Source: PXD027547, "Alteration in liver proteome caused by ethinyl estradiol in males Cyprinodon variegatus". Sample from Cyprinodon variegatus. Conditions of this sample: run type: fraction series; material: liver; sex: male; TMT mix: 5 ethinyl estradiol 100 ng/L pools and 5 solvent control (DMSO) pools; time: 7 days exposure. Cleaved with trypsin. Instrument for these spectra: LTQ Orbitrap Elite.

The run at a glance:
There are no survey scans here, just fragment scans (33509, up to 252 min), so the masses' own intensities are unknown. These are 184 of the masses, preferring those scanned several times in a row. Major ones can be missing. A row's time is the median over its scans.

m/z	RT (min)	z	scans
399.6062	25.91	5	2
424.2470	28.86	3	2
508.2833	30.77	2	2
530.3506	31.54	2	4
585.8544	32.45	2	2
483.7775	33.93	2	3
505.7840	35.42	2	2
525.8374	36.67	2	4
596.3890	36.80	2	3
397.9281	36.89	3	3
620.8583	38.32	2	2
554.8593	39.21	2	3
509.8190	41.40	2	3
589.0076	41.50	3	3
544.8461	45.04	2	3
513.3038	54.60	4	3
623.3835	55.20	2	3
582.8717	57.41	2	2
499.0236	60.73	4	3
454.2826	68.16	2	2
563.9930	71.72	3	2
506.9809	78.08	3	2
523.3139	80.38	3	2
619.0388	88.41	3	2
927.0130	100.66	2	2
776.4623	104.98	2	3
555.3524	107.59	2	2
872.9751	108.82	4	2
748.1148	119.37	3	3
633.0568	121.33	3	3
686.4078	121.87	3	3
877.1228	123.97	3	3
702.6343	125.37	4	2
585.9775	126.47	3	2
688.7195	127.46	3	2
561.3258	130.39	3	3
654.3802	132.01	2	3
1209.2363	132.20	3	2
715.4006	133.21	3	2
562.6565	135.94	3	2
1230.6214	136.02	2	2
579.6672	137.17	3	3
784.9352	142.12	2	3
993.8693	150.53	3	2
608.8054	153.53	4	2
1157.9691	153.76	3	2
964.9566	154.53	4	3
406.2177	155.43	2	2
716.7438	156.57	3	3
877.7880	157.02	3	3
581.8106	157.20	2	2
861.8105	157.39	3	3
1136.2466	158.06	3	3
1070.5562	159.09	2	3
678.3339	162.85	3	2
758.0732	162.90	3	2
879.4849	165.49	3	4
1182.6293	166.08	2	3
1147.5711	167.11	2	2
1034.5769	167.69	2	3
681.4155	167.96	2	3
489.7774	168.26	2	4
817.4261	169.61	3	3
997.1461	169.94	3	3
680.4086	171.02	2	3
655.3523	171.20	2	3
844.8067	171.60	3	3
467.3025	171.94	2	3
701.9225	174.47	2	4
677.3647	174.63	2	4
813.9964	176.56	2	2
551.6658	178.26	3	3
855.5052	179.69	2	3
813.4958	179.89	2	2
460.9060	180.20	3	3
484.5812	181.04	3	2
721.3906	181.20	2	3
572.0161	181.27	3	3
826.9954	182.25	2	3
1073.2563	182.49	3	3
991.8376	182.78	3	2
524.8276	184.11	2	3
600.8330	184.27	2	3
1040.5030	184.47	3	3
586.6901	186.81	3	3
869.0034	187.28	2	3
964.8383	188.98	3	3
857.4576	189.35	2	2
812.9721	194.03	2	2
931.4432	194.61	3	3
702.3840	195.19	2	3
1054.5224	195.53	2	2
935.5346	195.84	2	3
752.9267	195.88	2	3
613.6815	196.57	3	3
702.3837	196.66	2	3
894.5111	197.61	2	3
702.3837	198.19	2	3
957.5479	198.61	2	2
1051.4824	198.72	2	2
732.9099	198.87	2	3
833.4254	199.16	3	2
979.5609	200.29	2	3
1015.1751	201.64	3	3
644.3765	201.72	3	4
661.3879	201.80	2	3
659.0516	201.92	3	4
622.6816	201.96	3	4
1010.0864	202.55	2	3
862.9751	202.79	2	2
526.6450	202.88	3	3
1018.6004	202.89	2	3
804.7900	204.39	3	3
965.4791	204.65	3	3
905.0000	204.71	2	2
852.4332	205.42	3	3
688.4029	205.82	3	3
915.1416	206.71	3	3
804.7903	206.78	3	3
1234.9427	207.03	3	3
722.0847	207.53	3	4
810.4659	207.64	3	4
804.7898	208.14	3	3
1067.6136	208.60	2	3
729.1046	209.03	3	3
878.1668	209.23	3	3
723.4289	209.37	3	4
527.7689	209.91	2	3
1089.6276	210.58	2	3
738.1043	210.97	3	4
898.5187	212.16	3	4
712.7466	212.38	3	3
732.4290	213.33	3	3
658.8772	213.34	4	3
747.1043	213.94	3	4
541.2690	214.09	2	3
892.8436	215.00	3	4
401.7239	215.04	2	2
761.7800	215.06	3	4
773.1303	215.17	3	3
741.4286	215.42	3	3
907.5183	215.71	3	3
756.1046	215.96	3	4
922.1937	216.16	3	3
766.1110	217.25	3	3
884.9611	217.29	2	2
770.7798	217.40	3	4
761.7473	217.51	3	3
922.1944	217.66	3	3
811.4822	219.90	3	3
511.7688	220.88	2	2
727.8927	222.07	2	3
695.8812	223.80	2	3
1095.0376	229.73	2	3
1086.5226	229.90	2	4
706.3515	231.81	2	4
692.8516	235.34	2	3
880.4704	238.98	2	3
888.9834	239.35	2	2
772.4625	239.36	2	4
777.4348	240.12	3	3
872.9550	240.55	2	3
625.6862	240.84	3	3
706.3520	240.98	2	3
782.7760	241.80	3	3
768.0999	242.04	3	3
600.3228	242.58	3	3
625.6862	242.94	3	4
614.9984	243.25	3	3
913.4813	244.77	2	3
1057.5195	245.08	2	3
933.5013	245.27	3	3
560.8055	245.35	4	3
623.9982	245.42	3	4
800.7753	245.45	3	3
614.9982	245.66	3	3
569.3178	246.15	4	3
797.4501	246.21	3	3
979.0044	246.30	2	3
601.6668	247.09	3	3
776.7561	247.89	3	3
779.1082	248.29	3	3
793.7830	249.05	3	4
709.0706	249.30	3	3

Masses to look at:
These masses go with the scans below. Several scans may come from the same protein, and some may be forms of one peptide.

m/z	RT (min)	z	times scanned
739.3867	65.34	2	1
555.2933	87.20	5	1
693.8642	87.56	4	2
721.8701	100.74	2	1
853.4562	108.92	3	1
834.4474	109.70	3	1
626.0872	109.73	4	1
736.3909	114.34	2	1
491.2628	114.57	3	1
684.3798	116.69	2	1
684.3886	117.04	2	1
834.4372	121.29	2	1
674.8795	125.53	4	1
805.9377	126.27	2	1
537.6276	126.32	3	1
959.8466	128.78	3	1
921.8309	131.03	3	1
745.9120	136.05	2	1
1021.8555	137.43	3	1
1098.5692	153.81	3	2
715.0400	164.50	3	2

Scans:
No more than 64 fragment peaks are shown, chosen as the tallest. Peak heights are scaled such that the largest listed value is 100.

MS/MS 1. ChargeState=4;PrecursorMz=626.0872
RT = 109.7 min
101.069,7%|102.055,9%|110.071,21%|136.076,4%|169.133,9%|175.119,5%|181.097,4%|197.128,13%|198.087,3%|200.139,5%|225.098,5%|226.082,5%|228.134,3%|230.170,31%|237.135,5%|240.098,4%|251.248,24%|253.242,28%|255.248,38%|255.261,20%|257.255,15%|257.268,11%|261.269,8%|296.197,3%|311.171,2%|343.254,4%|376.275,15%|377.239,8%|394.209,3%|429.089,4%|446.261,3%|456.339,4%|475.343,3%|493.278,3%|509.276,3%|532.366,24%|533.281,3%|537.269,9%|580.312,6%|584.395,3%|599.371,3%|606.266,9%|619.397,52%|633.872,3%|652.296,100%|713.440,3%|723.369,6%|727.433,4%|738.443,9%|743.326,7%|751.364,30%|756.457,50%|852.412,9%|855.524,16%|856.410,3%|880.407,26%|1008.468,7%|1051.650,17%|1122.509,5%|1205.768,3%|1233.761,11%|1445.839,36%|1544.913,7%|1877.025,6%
Peak identities:
376.275 y1 +K(tmt)
475.343 y2 +V
532.366 y3 +G
619.397 y4 +S
756.457 y5 +H
855.524 y6 +V
1051.650 y8 +PV
633.872 y11 2+ +GGT
377.239 b1 +(tmt)-F
537.269 b2 +C(cam)
652.296 b3 +D
751.364 b4 +V
880.407 b5 +E
1008.468 b6 +Q
1122.509 b7 +N
738.443 y5-H2O
509.276 a2
723.369 a4
852.412 a5
169.133 int PV-CO
197.128 int PV
200.139 int NL-CO
225.098 int HS
228.134 int NL
237.135 int VH
296.197 int PVV
101.069 imm. Q
102.055 imm. E
110.071 imm. H
230.170 tag ion
Match: (tmt)-FC(cam)DVEQNLGGTPVVHSGVK(tmt) [99%]

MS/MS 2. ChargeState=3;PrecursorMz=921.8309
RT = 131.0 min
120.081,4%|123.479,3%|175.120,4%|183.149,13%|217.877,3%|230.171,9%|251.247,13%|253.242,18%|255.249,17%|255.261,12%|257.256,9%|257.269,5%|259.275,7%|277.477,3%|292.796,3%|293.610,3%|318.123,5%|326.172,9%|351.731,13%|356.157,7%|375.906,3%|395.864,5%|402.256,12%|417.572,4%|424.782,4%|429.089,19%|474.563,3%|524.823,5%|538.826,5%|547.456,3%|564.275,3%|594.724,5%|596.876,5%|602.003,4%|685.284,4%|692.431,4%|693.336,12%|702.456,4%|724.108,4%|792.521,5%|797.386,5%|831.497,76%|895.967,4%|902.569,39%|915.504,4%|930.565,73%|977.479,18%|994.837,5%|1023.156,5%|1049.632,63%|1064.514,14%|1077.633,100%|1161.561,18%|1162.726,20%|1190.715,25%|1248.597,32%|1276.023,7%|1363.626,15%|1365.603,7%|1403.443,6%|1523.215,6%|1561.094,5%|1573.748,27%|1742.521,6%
Peak identities:
175.120 y1 +R
693.336 y6
977.479 y9 +GNI
1064.514 y10 +S
1161.561 y11 +P
1248.597 y12 +S
1363.626 y13 +D
1573.748 y15 +PL
702.456 b2 +(tmt)-K(tmt)D
351.731 b2 2+
831.497 b3 +E
930.565 b4 +V
1077.633 b5 +F
1190.715 b6 +L
318.123 y2-NH3
902.569 a4
1049.632 a5
1162.726 a6
326.172 int PLD
356.157 int PSGN
120.081 imm. F
230.171 tag ion
Match: (tmt)-K(tmt)DEVFLPLDSPSGNITGTVC(cam)R [99%]

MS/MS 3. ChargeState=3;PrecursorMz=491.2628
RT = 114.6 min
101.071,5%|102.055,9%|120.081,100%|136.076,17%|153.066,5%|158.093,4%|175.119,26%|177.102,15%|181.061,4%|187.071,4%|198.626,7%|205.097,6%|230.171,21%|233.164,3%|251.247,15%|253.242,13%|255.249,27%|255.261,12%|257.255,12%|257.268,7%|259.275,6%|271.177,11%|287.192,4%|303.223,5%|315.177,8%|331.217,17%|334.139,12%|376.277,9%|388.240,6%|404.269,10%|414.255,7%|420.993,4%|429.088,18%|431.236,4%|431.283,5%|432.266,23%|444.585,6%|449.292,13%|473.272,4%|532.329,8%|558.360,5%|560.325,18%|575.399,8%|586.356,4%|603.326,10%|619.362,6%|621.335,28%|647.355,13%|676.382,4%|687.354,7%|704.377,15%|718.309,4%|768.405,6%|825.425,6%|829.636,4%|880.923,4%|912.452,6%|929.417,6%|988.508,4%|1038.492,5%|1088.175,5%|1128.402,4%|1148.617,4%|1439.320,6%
Peak identities:
175.119 y1 +R
621.335 y5
768.405 y6 +F
825.425 y7 +G
912.452 y8 +S
331.217 b1 +(tmt)-T
432.266 b2 +T
560.325 b3 +Q
647.355 b4 +S
704.377 b5 +G
158.093 y1-NH3
271.177 y2-NH3
603.326 y5-H2O
414.255 b2-H2O
687.354 b5-NH3
303.223 a1
404.269 a2
532.329 a3
619.362 a4
676.382 a5
177.102 int GF-CO
187.071 int EG
205.097 int GF
334.139 int GFE
101.071 imm. Q
102.055 imm. E
120.081 imm. F
230.171 tag ion
Match: (tmt)-TTQSGFEGFLR [99%]

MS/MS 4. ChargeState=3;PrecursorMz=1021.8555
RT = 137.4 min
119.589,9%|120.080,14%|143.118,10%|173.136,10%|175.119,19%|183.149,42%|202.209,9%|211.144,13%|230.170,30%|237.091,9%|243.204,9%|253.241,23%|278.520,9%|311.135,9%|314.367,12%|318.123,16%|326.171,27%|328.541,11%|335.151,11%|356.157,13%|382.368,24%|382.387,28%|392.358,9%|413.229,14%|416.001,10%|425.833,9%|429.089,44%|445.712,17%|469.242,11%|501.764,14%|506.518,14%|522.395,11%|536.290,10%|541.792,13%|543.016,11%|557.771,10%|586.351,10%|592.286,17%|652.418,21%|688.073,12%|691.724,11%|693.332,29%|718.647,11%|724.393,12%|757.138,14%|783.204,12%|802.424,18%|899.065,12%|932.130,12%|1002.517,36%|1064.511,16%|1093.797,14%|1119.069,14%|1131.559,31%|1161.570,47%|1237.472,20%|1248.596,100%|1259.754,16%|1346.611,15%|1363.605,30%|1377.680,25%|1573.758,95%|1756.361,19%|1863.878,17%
Relative to scan 2, this peptide measures about 300.07 Da heavier. Recurring here: that scan's y1, y6, y10, y11, y12, y13 and y15. Shifted by that mass, divided by the ion's charge: that scan's b2 to 1002.517 (b7 here), b2 2+ to 501.764 (b7 2+ here), b3 to 1131.559 (b8 here), b5 to 1377.680 (b10 here).
Peak identities:
175.119 y1 +R
335.151 y2 +C(cam)
592.286 y5 +GTV
693.332 y6 +T
1064.511 y10
1161.570 y11 +P
1248.596 y12 +S
1363.605 y13 +D
1573.758 y15 +PL
1002.517 b7
501.764 b7 2+
1131.559 b8 +E
1377.680 b10 +VF
318.123 y2-NH3
1346.611 y13-NH3
557.771 b8-NH3 2+
183.149 int LP-CO
211.144 int LP
326.171 int PLD
356.157 int PSGN
469.242 int PSGNI
586.351 int NNK(tmt)
120.080 imm. F
230.170 tag ion
Match: MGLNNK(tmt)DEVFLPLDSPSGNITGTVC(cam)R [90%]

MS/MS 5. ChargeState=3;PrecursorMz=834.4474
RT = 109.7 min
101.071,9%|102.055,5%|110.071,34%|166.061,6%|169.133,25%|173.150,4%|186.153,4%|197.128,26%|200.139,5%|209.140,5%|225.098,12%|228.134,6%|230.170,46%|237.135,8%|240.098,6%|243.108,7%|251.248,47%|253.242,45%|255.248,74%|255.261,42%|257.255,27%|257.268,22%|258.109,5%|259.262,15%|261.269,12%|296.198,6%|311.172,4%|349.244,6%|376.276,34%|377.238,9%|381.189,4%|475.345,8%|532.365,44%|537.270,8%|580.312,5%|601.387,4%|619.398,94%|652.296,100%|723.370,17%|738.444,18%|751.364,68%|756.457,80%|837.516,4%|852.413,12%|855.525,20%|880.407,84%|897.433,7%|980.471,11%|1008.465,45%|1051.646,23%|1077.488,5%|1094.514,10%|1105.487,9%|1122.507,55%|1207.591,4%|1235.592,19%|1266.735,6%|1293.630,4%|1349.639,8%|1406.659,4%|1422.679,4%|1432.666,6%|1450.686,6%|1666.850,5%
The same neutral mass as scan 1, in a different charge state and at about the same time. Recurring here: scan 1's b7, y1, y2, y3, y4, y5, y6 and y8.
Peak identities:
376.276 y1 +K(tmt)
475.345 y2 +V
532.365 y3 +G
619.398 y4 +S
756.457 y5 +H
855.525 y6 +V
1051.646 y8 +PV
1266.735 y11 +GGT
377.238 b1 +(tmt)-F
537.270 b2 +C(cam)
652.296 b3 +D
751.364 b4 +V
880.407 b5 +E
1008.465 b6 +Q
1122.507 b7 +N
1235.592 b8 +L
1349.639 b10 +GG
1450.686 b11 +T
601.387 y4-H2O
738.444 y5-H2O
837.516 y6-H2O
1105.487 b7-NH3
1432.666 b11-H2O
349.244 a1
723.370 a4
852.413 a5
980.471 a6
1094.514 a7
1207.591 a8
1422.679 a11
169.133 int PV-CO
197.128 int PV
200.139 int NL-CO
209.140 int VH-CO
225.098 int HS
228.134 int NL
237.135 int VH
240.098 int EQ-H2O
243.108 int QN
258.109 int EQ
296.198 int PVV
381.189 int VHSG
101.071 imm. Q
102.055 imm. E
110.071 imm. H
230.170 tag ion
Match: (tmt)-FC(cam)DVEQNLGGTPVVHSGVK(tmt) [99%]

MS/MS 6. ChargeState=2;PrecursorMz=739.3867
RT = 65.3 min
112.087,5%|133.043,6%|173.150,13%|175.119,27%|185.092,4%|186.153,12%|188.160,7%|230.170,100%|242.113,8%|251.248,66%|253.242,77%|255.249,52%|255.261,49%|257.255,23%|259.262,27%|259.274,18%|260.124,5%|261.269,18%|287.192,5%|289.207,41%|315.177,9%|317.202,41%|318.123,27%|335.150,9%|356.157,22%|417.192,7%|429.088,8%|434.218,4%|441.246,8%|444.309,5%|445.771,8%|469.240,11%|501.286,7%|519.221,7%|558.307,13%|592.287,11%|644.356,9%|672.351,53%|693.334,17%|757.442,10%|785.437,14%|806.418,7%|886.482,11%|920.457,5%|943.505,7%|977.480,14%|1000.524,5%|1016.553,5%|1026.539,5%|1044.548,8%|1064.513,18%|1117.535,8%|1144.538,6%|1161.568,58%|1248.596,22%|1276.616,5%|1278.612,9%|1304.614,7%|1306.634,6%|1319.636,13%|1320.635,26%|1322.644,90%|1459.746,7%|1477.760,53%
Relative to scan 2, the neutral mass is about 1285.71 Da lighter. Recurring here: that scan's y1, y6, y9, y10 and y11.
Peak identities:
175.119 y1 +R
335.150 y2 +C(cam)
434.218 y3 +V
592.287 y5 +GT
693.334 y6 +T
806.418 y7 +I
920.457 y8 +N
977.480 y9 +G
1064.513 y10 +S
1161.568 y11 +P
317.202 b1 +(tmt)-S
501.286 b3 +PS
558.307 b4 +G
672.351 b5 +N
785.437 b6 +I
886.482 b7 +T
943.505 b8 +G
1044.548 b9 +T
318.123 y2-NH3
417.192 y3-NH3
1144.538 y11-NH3
1026.539 b9-H2O
289.207 a1
644.356 a5
757.442 a6
1016.553 a9
1477.760 precursor
242.113 int PSG
260.124 int TGT
356.157 int PSGN
469.240 int PSGNI
112.087 imm. R-NH3
133.043 imm. C(cam)
230.170 tag ion
Match: (tmt)-SPSGNITGTVC(cam)R [99%]

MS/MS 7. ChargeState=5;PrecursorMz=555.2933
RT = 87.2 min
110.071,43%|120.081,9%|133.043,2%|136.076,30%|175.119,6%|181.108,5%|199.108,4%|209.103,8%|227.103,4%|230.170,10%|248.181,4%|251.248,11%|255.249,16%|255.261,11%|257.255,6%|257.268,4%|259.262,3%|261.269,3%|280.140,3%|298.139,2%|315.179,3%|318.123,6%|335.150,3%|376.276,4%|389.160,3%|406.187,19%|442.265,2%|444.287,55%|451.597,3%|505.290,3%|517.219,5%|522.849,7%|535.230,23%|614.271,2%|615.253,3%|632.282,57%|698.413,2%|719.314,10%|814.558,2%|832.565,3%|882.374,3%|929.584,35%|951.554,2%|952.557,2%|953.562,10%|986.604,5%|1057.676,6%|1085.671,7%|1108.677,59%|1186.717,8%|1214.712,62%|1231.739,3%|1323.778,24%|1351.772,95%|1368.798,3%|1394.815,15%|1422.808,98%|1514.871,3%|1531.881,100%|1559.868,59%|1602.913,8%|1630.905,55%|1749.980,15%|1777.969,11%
Peak identities:
175.119 y1 +R
335.150 y2 +C(cam)
406.187 y3 +A
535.230 y4 +E
632.282 y5 +P
719.314 y6 +S
882.374 y7 +Y
814.558 b3 +(tmt)-LNK(tmt)
929.584 b4 +N(deam)
986.604 b5 +G
1085.671 b6 +V
1214.712 b7 +E
1351.772 b8 +H
1422.808 b9 +A
1559.868 b10 +H
1630.905 b11 +A
1777.969 b12 +F
318.123 y2-NH3
389.160 y3-NH3
517.219 y4-H2O
614.271 y5-H2O
615.253 y5-NH3
1057.676 a6
1186.717 a7
1323.778 a8
1394.815 a9
1531.881 a10
1602.913 a11
1749.980 a12
181.108 int HA-CO
199.108 int PE-CO
209.103 int HA
227.103 int PE
280.140 int AHA
298.139 int PEA
110.071 imm. H
120.081 imm. F
133.043 imm. C(cam)
136.076 imm. Y
230.170 tag ion
Match: (tmt)-LNK(tmt)N(deam)GVEHAHAFIYSPEAC(cam)R [98%]

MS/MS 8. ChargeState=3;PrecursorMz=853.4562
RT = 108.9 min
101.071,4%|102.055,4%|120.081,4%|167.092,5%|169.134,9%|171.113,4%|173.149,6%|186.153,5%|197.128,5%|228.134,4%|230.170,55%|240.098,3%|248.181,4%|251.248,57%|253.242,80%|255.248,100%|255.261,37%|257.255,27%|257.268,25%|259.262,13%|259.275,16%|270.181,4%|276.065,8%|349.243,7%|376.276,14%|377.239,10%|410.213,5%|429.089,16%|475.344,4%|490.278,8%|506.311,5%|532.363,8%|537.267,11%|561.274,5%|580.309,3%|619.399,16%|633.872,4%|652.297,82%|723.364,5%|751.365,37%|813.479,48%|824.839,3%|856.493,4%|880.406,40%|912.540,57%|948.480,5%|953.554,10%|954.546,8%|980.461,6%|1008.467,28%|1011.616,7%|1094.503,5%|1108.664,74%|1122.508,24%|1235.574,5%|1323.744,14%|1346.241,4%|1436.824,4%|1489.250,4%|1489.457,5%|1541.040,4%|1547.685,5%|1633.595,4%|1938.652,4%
Compared with scan 5, the neutral mass is about 57.03 Da heavier. Shared peaks include that scan's b4, b5, b6, b7, y1, y2, y3 and y4. Shifted by that mass: that scan's y5 to 813.479, y6 to 912.540, y8 to 1108.664.
Peak identities:
376.276 y1 +K(tmt)
475.344 y2 +V
532.363 y3 +G
619.399 y4 +S
813.479 y5 +H(cam)
912.540 y6 +V
1011.616 y7 +V
506.311 y7 2+
1108.664 y8 +P
633.872 y10 2+ +GT
377.239 b1 +(tmt)-F
537.267 b2 +C(cam)
652.297 b3 +D
751.365 b4 +V
880.406 b5 +E
1008.467 b6 +Q
1122.508 b7 +N
349.243 a1
169.134 int PV-CO
171.113 int LG
197.128 int PV
228.134 int NL
276.065 int C(cam)D
490.278 int PVVH(cam)
101.071 imm. Q
102.055 imm. E
120.081 imm. F
230.170 tag ion
Match: (tmt)-FC(cam)DVEQNLGGTPVVH(cam)SGVK(tmt) [90%]

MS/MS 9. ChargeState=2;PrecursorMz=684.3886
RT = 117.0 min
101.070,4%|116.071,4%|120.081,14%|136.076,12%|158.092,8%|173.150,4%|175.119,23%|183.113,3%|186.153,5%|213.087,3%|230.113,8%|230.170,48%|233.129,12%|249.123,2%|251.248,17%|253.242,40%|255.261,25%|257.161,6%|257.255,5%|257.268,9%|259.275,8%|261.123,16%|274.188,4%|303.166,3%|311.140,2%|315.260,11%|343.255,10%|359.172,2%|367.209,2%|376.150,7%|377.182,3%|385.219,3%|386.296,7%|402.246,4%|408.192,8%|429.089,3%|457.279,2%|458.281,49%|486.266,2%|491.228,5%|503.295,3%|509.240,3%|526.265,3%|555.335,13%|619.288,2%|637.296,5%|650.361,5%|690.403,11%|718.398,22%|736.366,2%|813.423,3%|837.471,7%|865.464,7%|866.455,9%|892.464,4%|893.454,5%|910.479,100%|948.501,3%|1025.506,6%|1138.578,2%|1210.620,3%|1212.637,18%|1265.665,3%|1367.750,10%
Peak identities:
175.119 y1 +R
274.188 y2 +V
402.246 y3 +Q
503.295 y4 +T
650.361 y5 +F
813.423 y6 +Y
910.479 y7 +P
1025.506 y8 +D
343.255 b1 +(tmt)-L
458.281 b2 +D
555.335 b3 +P
718.398 b4 +Y
865.464 b5 +F
158.092 y1-NH3
257.161 y2-NH3
385.219 y3-NH3
486.266 y4-NH3
892.464 y7-H2O
893.454 y7-NH3
948.501 b6-H2O
315.260 a1
690.403 a4
837.471 a5
1367.750 precursor
213.087 int DP
230.113 int TQ
233.129 int PY-CO
249.123 int FT
261.123 int PY
311.140 int YF
359.172 int FTQ-H2O
376.150 int DPY
377.182 int FTQ
408.192 int PYF
509.240 int PYFT
637.296 int PYFTQ
736.366 int PYFTQV
101.070 imm. Q
120.081 imm. F
136.076 imm. Y
230.170 tag ion
Match: (tmt)-LDPYFTQVR [90%]

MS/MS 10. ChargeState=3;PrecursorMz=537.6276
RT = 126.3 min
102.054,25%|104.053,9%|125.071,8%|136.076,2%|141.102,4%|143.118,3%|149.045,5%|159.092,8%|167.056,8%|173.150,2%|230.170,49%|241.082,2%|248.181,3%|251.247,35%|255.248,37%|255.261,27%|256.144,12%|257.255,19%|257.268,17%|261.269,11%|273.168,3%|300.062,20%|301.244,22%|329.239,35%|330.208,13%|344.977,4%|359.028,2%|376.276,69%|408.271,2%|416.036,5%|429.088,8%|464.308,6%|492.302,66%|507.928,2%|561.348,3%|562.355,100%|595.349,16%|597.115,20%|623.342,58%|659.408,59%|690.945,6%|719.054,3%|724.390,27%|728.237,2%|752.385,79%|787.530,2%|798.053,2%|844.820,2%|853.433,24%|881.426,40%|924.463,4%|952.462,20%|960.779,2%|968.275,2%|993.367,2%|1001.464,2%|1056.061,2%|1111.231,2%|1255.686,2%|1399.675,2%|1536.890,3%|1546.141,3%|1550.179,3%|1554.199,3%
Peak identities:
376.276 y1 +K(tmt)
562.355 y2 +W
659.408 y3 +P
330.208 y3 2+
329.239 b1 +(tmt)-V
492.302 b2 +Y
623.342 b3 +M
752.385 b4 +E
881.426 b5 +E
952.462 b6 +A
273.168 y2-NH3 2+
301.244 a1
464.308 a2
595.349 a3
724.390 a4
853.433 a5
924.463 a6
102.054 imm. E
104.053 imm. M
136.076 imm. Y
159.092 imm. W
230.170 tag ion
Match: (tmt)-VYMEEAPWK(tmt) [99%]

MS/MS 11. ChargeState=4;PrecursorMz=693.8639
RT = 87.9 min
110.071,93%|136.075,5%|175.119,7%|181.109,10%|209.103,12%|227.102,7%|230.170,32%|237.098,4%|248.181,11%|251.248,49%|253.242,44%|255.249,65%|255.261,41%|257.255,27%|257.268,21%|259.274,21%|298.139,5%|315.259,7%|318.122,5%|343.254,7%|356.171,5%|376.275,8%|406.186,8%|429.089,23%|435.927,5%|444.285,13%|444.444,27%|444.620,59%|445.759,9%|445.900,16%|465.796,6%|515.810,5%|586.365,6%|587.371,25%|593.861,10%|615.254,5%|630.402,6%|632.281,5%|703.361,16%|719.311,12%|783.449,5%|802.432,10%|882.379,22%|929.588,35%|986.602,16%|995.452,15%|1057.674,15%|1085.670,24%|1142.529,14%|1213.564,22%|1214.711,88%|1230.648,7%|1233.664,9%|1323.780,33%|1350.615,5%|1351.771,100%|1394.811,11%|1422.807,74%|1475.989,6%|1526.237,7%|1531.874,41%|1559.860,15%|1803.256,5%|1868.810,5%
Same neutral mass as scan 7, in a different charge state. The peaks in common include that scan's b8, b9, b10, y1, y3, y5, y6 and y7.
Peak identities:
175.119 y1 +R
406.186 y3 +AC(cam)
632.281 y5 +PE
719.311 y6 +S
882.379 y7 +Y
995.452 y8 +I
1142.529 y9 +F
1213.564 y10 +A
1350.615 y11 +H
343.254 b1 +(tmt)-L
929.588 b4 +NK(tmt)N(deam)
986.602 b5 +G
1085.670 b6 +V
1214.711 b7 +E
1351.771 b8 +H
1422.807 b9 +A
1559.860 b10 +H
318.122 y2-NH3
615.254 y5-NH3
315.259 a1
1057.674 a6
1323.780 a8
1394.811 a9
1531.874 a10
181.109 int HA-CO
209.103 int HA
227.102 int PE
298.139 int PEA
356.171 int HAF
110.071 imm. H
136.075 imm. Y
230.170 tag ion
Match: (tmt)-LNK(tmt)N(deam)GVEHAHAFIYSPEAC(cam)R [90%] or (tmt)-LN(deam)K(tmt)NGVEHAHAFIYSPEAC(cam)R [5%]
The doubt is over which residue is modified.

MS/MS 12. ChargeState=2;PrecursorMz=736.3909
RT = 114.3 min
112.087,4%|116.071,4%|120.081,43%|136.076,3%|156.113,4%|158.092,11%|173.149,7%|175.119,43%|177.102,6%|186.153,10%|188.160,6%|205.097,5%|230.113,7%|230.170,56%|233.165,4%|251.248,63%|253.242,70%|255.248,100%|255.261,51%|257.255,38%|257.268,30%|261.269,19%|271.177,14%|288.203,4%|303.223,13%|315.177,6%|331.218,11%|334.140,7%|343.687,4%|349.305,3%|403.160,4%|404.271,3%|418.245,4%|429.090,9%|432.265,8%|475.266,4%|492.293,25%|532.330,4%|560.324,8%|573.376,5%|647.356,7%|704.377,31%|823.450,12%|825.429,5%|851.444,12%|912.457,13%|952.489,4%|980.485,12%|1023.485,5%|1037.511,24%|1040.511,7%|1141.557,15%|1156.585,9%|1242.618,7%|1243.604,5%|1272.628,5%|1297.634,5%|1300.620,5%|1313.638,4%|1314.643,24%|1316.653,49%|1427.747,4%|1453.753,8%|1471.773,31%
The same neutral mass as scan 3, in a different charge state and at about the same time. Recurring here: that scan's b1, b2, b3, b4, b5, y1, y7 and y8.
Peak identities:
175.119 y1 +R
288.203 y2 +L
492.293 y4 +GF
825.429 y7 +GFE
912.457 y8 +S
1040.511 y9 +Q
1141.557 y10 +T
331.218 b1 +(tmt)-T
432.265 b2 +T
560.324 b3 +Q
647.356 b4 +S
704.377 b5 +G
851.444 b6 +F
980.485 b7 +E
1037.511 b8 +G
158.092 y1-NH3
271.177 y2-NH3
418.245 y3-NH3
475.266 y4-NH3
1023.485 y9-NH3
303.223 a1
404.271 a2
532.330 a3
823.450 a6
952.489 a7
1471.773 precursor
334.140 int GFE
112.087 imm. R-NH3
120.081 imm. F
230.170 tag ion
Match: (tmt)-TTQSGFEGFLR [99%]

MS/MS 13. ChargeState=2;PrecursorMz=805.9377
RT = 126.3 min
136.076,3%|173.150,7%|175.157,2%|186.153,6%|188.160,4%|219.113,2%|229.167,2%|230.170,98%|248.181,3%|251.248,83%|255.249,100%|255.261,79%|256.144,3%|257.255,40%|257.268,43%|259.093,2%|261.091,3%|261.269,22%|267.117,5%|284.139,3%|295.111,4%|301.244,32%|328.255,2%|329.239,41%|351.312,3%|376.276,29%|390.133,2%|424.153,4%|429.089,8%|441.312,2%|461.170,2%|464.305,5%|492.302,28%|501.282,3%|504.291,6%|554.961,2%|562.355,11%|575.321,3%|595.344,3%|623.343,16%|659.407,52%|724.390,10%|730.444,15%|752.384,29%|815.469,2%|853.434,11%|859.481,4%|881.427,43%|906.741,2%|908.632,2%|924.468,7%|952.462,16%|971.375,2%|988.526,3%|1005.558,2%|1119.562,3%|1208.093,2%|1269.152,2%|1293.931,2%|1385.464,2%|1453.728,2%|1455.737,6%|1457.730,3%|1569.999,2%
The same neutral mass as scan 10, in a different charge state and at about the same time. The peaks in common include scan 10's b2, b3, b4, b5, b6, y1, y2 and y3.
Peak identities:
376.276 y1 +K(tmt)
562.355 y2 +W
659.407 y3 +P
730.444 y4 +A
859.481 y5 +E
988.526 y6 +E
1119.562 y7 +M
329.239 b1 +(tmt)-V
492.302 b2 +Y
623.343 b3 +M
752.384 b4 +E
881.427 b5 +E
952.462 b6 +A
301.244 a1
464.305 a2
595.344 a3
724.390 a4
853.434 a5
924.468 a6
390.133 int MEE
424.153 int YME
461.170 int MEEA
136.076 imm. Y
230.170 tag ion
Match: (tmt)-VYMEEAPWK(tmt) [99%]

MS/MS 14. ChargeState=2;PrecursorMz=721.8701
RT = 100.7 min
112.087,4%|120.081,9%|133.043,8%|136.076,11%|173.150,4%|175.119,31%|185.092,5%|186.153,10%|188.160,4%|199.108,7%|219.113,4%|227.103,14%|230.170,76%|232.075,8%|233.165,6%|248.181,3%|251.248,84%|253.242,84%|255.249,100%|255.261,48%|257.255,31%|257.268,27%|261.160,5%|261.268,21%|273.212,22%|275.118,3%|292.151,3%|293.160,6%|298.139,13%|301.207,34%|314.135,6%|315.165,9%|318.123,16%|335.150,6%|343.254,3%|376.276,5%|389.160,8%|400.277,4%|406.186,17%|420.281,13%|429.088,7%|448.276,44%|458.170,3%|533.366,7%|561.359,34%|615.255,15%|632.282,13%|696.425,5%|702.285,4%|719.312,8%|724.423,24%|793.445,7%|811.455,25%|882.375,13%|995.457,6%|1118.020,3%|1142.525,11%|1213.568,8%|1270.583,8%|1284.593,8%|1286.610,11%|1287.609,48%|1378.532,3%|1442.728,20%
Relative to scan 11, the neutral mass is about 1329.70 Da lighter. Shared peaks include scan 11's y1, y3, y5, y6, y7, y8 and y9.
Peak identities:
175.119 y1 +R
335.150 y2 +C(cam)
406.186 y3 +A
632.282 y5 +PE
719.312 y6 +S
882.375 y7 +Y
995.457 y8 +I
1142.525 y9 +F
301.207 b1 +(tmt)-A
448.276 b2 +F
561.359 b3 +I
724.423 b4 +Y
811.455 b5 +S
318.123 y2-NH3
389.160 y3-NH3
615.255 y5-NH3
702.285 y6-NH3
793.445 b5-H2O
273.212 a1
420.281 a2
533.366 a3
696.425 a4
1442.728 precursor
298.139 int PEA
314.135 int SPE
458.170 int PEAC(cam)
112.087 imm. R-NH3
120.081 imm. F
133.043 imm. C(cam)
136.076 imm. Y
230.170 tag ion
Match: (tmt)-AFIYSPEAC(cam)R [99%]

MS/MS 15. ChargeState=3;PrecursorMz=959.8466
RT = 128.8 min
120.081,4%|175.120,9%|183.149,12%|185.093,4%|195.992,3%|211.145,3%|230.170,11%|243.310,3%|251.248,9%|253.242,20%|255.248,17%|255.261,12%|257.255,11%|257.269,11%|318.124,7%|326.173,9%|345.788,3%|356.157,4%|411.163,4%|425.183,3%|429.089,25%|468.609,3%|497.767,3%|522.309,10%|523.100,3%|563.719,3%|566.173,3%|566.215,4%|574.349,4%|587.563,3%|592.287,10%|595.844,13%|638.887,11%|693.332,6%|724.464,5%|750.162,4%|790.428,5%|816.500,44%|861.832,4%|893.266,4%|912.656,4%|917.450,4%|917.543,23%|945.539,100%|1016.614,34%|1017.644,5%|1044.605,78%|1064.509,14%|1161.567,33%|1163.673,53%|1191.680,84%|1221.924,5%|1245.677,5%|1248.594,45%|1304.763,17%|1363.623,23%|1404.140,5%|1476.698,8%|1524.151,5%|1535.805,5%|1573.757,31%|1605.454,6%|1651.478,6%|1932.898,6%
Compared with scan 2, this peptide measures about 114.05 Da heavier. Recurring here: scan 2's y1, y6, y10, y11, y12, y13 and y15. Moved by the same mass: that scan's b2 to 816.500 (b3 here), b3 to 945.539 (b4 here), b4 to 1044.605 (b5 here), b5 to 1191.680 (b6 here), b6 to 1304.763 (b7 here).
Peak identities:
175.120 y1 +R
592.287 y5
693.332 y6 +T
1064.509 y10
1161.567 y11 +P
1248.594 y12 +S
1363.623 y13 +D
1476.698 y14 +L
1573.757 y15 +P
917.450 y17 2+ +FL
816.500 b3 +(tmt)-NK(tmt)D
945.539 b4 +E
1044.605 b5 +V
1191.680 b6 +F
1304.763 b7 +L
318.124 y2-NH3
917.543 a4
1016.614 a5
1163.673 a6
183.149 int LP-CO
185.093 int SP
211.145 int LP
326.173 int PLD
356.157 int PSGN
120.081 imm. F
230.170 tag ion
Match: (tmt)-NK(tmt)DEVFLPLDSPSGNITGTVC(cam)R [99%]

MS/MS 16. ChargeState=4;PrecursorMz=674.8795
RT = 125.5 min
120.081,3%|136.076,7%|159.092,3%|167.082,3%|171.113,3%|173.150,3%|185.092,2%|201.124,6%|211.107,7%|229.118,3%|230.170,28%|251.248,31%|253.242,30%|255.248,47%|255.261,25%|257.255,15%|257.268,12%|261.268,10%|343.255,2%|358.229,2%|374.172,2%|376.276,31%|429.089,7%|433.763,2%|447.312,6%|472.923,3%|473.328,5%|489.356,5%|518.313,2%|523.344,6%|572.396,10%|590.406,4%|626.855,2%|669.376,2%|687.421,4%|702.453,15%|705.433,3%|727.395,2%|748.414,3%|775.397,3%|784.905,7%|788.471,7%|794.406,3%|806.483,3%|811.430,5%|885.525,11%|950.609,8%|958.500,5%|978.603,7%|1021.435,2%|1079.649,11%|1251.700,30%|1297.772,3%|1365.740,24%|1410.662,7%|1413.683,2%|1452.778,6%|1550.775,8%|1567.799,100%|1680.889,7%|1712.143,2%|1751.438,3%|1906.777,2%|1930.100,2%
Peak identities:
376.276 y1 +K(tmt)
489.356 y2 +I
590.406 y3 +T
705.433 y4 +D
806.483 y5 +T
702.453 b2 +(tmt)-K(tmt)D
978.603 b4 +YL
1079.649 b5 +T
1251.700 b7 +GD
1365.740 b8 +N
1452.778 b9 +S
1567.799 b10 +D
1680.889 b11 +I
572.396 y3-H2O
687.421 y4-H2O
788.471 y5-H2O
885.525 y6-H2O
1550.775 b10-NH3
775.397 b10-H2O 2+
950.609 a4
201.124 int DI-CO
229.118 int DI
136.076 imm. Y
230.170 tag ion
Match: (tmt)-K(tmt)DYLTGDNSDIIPTDTIK(tmt) [99%]

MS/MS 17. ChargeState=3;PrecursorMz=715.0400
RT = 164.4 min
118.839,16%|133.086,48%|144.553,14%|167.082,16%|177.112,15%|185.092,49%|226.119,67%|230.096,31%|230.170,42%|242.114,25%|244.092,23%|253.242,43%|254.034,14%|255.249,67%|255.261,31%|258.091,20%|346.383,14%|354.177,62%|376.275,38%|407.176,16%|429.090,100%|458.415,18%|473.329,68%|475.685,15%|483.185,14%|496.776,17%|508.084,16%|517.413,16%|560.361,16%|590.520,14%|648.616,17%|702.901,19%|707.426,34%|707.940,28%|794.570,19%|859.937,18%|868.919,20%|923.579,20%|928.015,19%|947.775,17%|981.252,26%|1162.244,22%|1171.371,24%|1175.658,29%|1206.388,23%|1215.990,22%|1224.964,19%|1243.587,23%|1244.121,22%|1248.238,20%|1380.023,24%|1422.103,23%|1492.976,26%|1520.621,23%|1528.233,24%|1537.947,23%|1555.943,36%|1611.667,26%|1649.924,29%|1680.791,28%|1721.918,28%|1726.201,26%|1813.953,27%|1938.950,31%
Peak identities:
376.275 y1 +K(tmt)
473.329 y2 +P
560.361 y3 +S
707.426 y4 +F
185.092 b2 +(ac)-AA
242.114 b3 +G
167.082 b2-H2O
483.185 b6-H2O
230.170 tag ion
Match: (ac)-AAGDGSLPQQLPC(cam)VFSPK(tmt) [90%]

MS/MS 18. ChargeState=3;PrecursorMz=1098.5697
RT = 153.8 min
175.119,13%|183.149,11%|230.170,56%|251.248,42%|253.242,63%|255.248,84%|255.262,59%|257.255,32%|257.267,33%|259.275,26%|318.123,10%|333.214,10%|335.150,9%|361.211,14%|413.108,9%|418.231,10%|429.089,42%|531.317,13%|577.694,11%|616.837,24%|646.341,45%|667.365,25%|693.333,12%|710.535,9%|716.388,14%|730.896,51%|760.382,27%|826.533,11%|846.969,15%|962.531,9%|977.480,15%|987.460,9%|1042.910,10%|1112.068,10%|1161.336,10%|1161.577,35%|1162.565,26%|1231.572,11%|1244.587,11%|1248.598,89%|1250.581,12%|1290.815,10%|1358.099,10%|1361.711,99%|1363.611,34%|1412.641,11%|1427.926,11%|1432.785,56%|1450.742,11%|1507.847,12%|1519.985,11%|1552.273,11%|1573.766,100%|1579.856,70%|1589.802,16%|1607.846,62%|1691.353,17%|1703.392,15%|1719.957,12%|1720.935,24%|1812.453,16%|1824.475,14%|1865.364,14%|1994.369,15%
Against scan 4, the neutral mass is about 230.14 Da heavier. Recurring here: that scan's y1, y2, y6, y11, y12, y13 and y15. Moved by the same mass, divided by the ion's charge: that scan's b7 2+ to 616.837, b8 to 1361.711, b10 to 1607.846.
Peak identities:
175.119 y1 +R
335.150 y2 +C(cam)
693.333 y6
977.480 y9 +GNI
1161.577 y11 +PS
1248.598 y12 +S
1363.611 y13 +D
1573.766 y15 +PL
361.211 b1 +(tmt)-M
418.231 b2 +G
531.317 b3 +L
646.341 b4 +N(deam)
760.382 b5 +N
616.837 b7 2+ +K(tmt)D
1361.711 b8 +E
730.896 b9 2+ +V
1607.846 b10 +F
1720.935 b11 +L
318.123 y2-NH3
1231.572 y12-NH3
333.214 a1
1579.856 a10
230.170 tag ion
Match: (tmt)-MGLN(deam)NK(tmt)DEVFLPLDSPSGNITGTVC(cam)R [98%]

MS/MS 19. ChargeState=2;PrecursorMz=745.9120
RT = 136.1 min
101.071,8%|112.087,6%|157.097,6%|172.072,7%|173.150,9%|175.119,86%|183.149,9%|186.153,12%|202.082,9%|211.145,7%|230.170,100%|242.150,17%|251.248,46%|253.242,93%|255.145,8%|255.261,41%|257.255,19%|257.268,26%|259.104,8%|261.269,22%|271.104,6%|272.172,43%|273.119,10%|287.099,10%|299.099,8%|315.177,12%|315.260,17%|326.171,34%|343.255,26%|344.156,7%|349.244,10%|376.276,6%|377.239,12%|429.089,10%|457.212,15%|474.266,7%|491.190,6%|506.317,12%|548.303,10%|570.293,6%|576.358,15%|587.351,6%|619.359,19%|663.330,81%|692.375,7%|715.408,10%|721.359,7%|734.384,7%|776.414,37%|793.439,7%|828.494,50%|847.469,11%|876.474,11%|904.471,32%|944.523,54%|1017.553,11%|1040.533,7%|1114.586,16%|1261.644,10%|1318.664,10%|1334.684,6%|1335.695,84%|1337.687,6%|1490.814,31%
Peak identities:
175.119 y1 +R
474.266 y4 +LAD
587.351 y5 +L
715.408 y6 +Q
828.494 y7 +L
1114.586 y10 +GND
377.239 b1 +(tmt)-F
548.303 b3 +GN
663.330 b4 +D
776.414 b5 +L
904.471 b6 +Q
1017.553 b7 +L
273.119 y2-NH3
344.156 y3-NH3
1040.533 y9-NH3
349.244 a1
876.474 a6
1490.814 precursor
287.099 int GND
101.071 imm. Q
112.087 imm. R-NH3
230.170 tag ion
Match: (tmt)-FGNDLQLLADR [99%]

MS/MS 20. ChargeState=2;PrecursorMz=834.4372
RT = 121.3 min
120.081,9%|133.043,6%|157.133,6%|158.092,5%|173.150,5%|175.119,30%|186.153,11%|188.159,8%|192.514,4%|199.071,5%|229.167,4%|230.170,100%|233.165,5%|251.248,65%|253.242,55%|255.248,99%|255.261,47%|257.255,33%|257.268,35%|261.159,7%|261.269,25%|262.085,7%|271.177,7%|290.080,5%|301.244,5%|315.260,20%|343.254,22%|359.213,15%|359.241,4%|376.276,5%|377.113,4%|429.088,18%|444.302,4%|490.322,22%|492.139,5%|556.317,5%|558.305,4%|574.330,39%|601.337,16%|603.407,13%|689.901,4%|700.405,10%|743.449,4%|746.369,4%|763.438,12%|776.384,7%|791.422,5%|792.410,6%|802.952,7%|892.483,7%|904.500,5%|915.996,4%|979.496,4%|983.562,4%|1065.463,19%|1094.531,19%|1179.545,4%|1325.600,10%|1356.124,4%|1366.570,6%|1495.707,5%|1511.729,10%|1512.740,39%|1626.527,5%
Peak identities:
175.119 y1 +R
359.241 y3 +AI
574.330 y5 +QS
776.384 y7 +SD
1065.463 y9 +C(cam)E
1325.600 y11 +FL
343.254 b1 +(tmt)-L
490.322 b2 +F
603.407 b3 +L
763.438 b4 +C(cam)
892.483 b5 +E
1094.531 b7 +SD
158.092 y1-NH3
271.177 y2-NH3
556.317 y5-H2O
315.260 a1
377.113 int C(cam)ES
492.139 int C(cam)ESD
120.081 imm. F
133.043 imm. C(cam)
230.170 tag ion
Match: (tmt)-LFLC(cam)ESDQSAIR [99%]

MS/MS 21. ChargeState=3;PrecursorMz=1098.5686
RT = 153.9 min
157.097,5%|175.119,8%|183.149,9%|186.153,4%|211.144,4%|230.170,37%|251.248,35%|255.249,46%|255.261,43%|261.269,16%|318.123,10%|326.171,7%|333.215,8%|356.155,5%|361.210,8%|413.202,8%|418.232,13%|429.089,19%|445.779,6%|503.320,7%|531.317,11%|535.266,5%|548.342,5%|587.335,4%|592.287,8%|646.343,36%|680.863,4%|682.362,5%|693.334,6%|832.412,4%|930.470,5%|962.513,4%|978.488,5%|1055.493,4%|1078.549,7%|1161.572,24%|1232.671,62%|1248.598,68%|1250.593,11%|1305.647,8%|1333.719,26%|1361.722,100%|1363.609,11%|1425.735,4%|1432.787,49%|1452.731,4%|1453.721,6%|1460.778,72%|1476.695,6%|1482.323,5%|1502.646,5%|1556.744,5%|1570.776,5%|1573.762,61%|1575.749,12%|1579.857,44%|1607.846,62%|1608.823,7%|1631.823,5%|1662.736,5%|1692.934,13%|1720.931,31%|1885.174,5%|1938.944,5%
The same precursor as scan 18 and at about the same time. Recurring here: that scan's b8, b10, b11, y1, y6, y11, y12 and y15.
Peak identities:
175.119 y1 +R
535.266 y4 +TVC(cam)
592.287 y5 +G
693.334 y6 +T
1161.572 y11
1248.598 y12 +S
1573.762 y15 +PLD
361.210 b1 +(tmt)-M
418.232 b2 +G
531.317 b3 +L
646.343 b4 +N(deam)
1232.671 b7 +NK(tmt)D
1361.722 b8 +E
1460.778 b9 +V
1607.846 b10 +F
1720.931 b11 +L
318.123 y2-NH3
1556.744 y15-NH3
333.215 a1
503.320 a3
1333.719 a8
1432.787 a9
1579.857 a10
1692.934 a11
183.149 int LP-CO
211.144 int LP
326.171 int PLD
356.155 int PSGN
413.202 int PLDS
587.335 int N(deam)NK(tmt)
230.170 tag ion
Match: (tmt)-MGLN(deam)NK(tmt)DEVFLPLDSPSGNITGTVC(cam)R [98%]

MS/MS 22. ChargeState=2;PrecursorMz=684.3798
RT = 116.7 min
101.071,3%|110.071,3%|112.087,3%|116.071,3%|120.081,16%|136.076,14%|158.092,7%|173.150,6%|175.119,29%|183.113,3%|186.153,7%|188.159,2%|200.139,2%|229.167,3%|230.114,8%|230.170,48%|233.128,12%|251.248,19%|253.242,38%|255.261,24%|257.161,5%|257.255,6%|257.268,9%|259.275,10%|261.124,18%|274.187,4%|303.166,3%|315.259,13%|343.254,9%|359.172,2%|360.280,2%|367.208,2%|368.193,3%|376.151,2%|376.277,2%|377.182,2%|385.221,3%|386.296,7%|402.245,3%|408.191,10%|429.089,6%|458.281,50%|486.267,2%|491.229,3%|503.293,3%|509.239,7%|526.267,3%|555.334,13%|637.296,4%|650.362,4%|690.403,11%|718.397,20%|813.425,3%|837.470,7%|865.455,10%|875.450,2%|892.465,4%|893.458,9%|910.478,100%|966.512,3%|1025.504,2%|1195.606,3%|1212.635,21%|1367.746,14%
The same precursor as scan 9 and at about the same time. Shared peaks include scan 9's y1, y2, y3, y4, y5, y6, y7 and y8.
Peak identities:
175.119 y1 +R
274.187 y2 +V
402.245 y3 +Q
503.293 y4 +T
650.362 y5 +F
813.425 y6 +Y
910.478 y7 +P
1025.504 y8 +D
343.254 b1 +(tmt)-L
458.281 b2 +D
555.334 b3 +P
718.397 b4 +Y
966.512 b6 +FT
158.092 y1-NH3
257.161 y2-NH3
385.221 y3-NH3
486.267 y4-NH3
892.465 y7-H2O
893.458 y7-NH3
315.259 a1
690.403 a4
1367.746 precursor
230.114 int TQ
233.128 int PY-CO
261.124 int PY
359.172 int FTQ-H2O
376.151 int DPY
377.182 int FTQ
408.191 int PYF
509.239 int PYFT
637.296 int PYFTQ
101.071 imm. Q
112.087 imm. R-NH3
120.081 imm. F
136.076 imm. Y
230.170 tag ion
Match: (tmt)-LDPYFTQVR [99%]

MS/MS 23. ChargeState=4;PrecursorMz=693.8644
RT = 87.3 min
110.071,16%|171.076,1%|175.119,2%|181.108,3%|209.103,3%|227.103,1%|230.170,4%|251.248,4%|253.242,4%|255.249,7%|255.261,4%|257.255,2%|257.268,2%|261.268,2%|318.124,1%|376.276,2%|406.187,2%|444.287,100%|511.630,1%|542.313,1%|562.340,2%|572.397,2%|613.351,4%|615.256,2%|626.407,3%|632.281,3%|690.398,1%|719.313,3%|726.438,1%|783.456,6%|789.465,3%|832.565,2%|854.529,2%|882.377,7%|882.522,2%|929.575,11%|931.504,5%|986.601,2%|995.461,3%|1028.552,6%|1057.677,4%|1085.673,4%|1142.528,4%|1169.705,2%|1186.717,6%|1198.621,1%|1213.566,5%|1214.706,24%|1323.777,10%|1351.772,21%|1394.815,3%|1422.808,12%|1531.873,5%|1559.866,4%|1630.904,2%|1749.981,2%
The same neutral mass as scan 7, in a different charge state and at about the same time. The peaks in common include that scan's b9, b10, b11, y1, y3, y5, y6 and y7.
Peak identities:
175.119 y1 +R
406.187 y3 +AC(cam)
632.281 y5 +PE
719.313 y6 +S
882.377 y7 +Y
995.461 y8 +I
1142.528 y9 +F
1213.566 y10 +A
929.575 b4
986.601 b5 +G
1085.673 b6 +V
1214.706 b7 +E
1351.772 b8 +H
1422.808 b9 +A
1559.866 b10 +H
1630.904 b11 +A
318.124 y2-NH3
615.256 y5-NH3
1057.677 a6
1186.717 a7
1323.777 a8
1394.815 a9
1531.873 a10
110.071 imm. H
230.170 tag ion
Match: (tmt)-LNK(tmt)N(deam)GVEHAHAFIYSPEAC(cam)R [90%] or (tmt)-LN(deam)K(tmt)NGVEHAHAFIYSPEAC(cam)R [10%]
The doubt is over which residue is modified.

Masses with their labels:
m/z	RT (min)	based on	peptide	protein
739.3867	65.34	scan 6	(tmt)-SPSGNITGTVC(cam)R	Uricase (A0A3Q2CAG1)
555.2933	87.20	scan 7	(tmt)-LNK(tmt)N(deam)GVEHAHAFIYSPEAC(cam)R	Uricase (A0A3Q2CAG1)
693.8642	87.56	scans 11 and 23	(tmt)-LNK(tmt)N(deam)GVEHAHAFIYSPEAC(cam)R (site uncertain)	Uricase (A0A3Q2CAG1)
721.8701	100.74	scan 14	(tmt)-AFIYSPEAC(cam)R	Uricase (A0A3Q2CAG1)
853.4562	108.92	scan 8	(tmt)-FC(cam)DVEQNLGGTPVVH(cam)SGVK(tmt)	Uricase (A0A3Q2CAG1)
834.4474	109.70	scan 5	(tmt)-FC(cam)DVEQNLGGTPVVHSGVK(tmt)	Uricase (A0A3Q2CAG1)
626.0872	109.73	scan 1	(tmt)-FC(cam)DVEQNLGGTPVVHSGVK(tmt)	Uricase (A0A3Q2CAG1)
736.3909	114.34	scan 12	(tmt)-TTQSGFEGFLR	Uricase (A0A3Q2CAG1)
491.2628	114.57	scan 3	(tmt)-TTQSGFEGFLR	Uricase (A0A3Q2CAG1)
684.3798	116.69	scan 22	(tmt)-LDPYFTQVR	Apolipoprotein Ea (A0A3Q2CTE1)
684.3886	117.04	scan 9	(tmt)-LDPYFTQVR	Apolipoprotein Ea (A0A3Q2CTE1)
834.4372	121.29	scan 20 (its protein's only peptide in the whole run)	(tmt)-LFLC(cam)ESDQSAIR	Glutamate--cysteine ligase regulatory subunit (A0A3Q2GNQ2) (rests on one peptide)
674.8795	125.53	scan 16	(tmt)-K(tmt)DYLTGDNSDIIPTDTIK(tmt)	Uricase (A0A3Q2CAG1)
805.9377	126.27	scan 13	(tmt)-VYMEEAPWK(tmt)	Uricase (A0A3Q2CAG1)
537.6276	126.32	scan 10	(tmt)-VYMEEAPWK(tmt)	Uricase (A0A3Q2CAG1)
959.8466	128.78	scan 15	(tmt)-NK(tmt)DEVFLPLDSPSGNITGTVC(cam)R	Uricase (A0A3Q2CAG1)
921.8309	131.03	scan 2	(tmt)-K(tmt)DEVFLPLDSPSGNITGTVC(cam)R	Uricase (A0A3Q2CAG1)
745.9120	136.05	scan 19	(tmt)-FGNDLQLLADR	Apolipoprotein Ea (A0A3Q2CTE1)
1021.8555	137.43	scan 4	MGLNNK(tmt)DEVFLPLDSPSGNITGTVC(cam)R	Uricase (A0A3Q2CAG1)
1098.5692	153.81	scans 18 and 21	(tmt)-MGLN(deam)NK(tmt)DEVFLPLDSPSGNITGTVC(cam)R	Uricase (A0A3Q2CAG1)
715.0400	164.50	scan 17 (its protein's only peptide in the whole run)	(ac)-AAGDGSLPQQLPC(cam)VFSPK(tmt)	WD repeat domain 43 (A0A3Q2GLU2) (rests on one peptide)

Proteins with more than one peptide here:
- Scans 1, 2, 3, 4, 5, 6, 7, 8, 10, 11, 12, 13, 14, 15, 16, 18, 21 and 23: 10 peptides of Uricase (A0A3Q2CAG1). These scans cover residues 32-49, 87-95, 97-135, 142-152 and 232-257 of its 263 residues.
- Scans 9, 19 and 22: 2 peptides of Apolipoprotein Ea (A0A3Q2CTE1). These scans cover residues 106-116 and 194-202 of its 271 residues.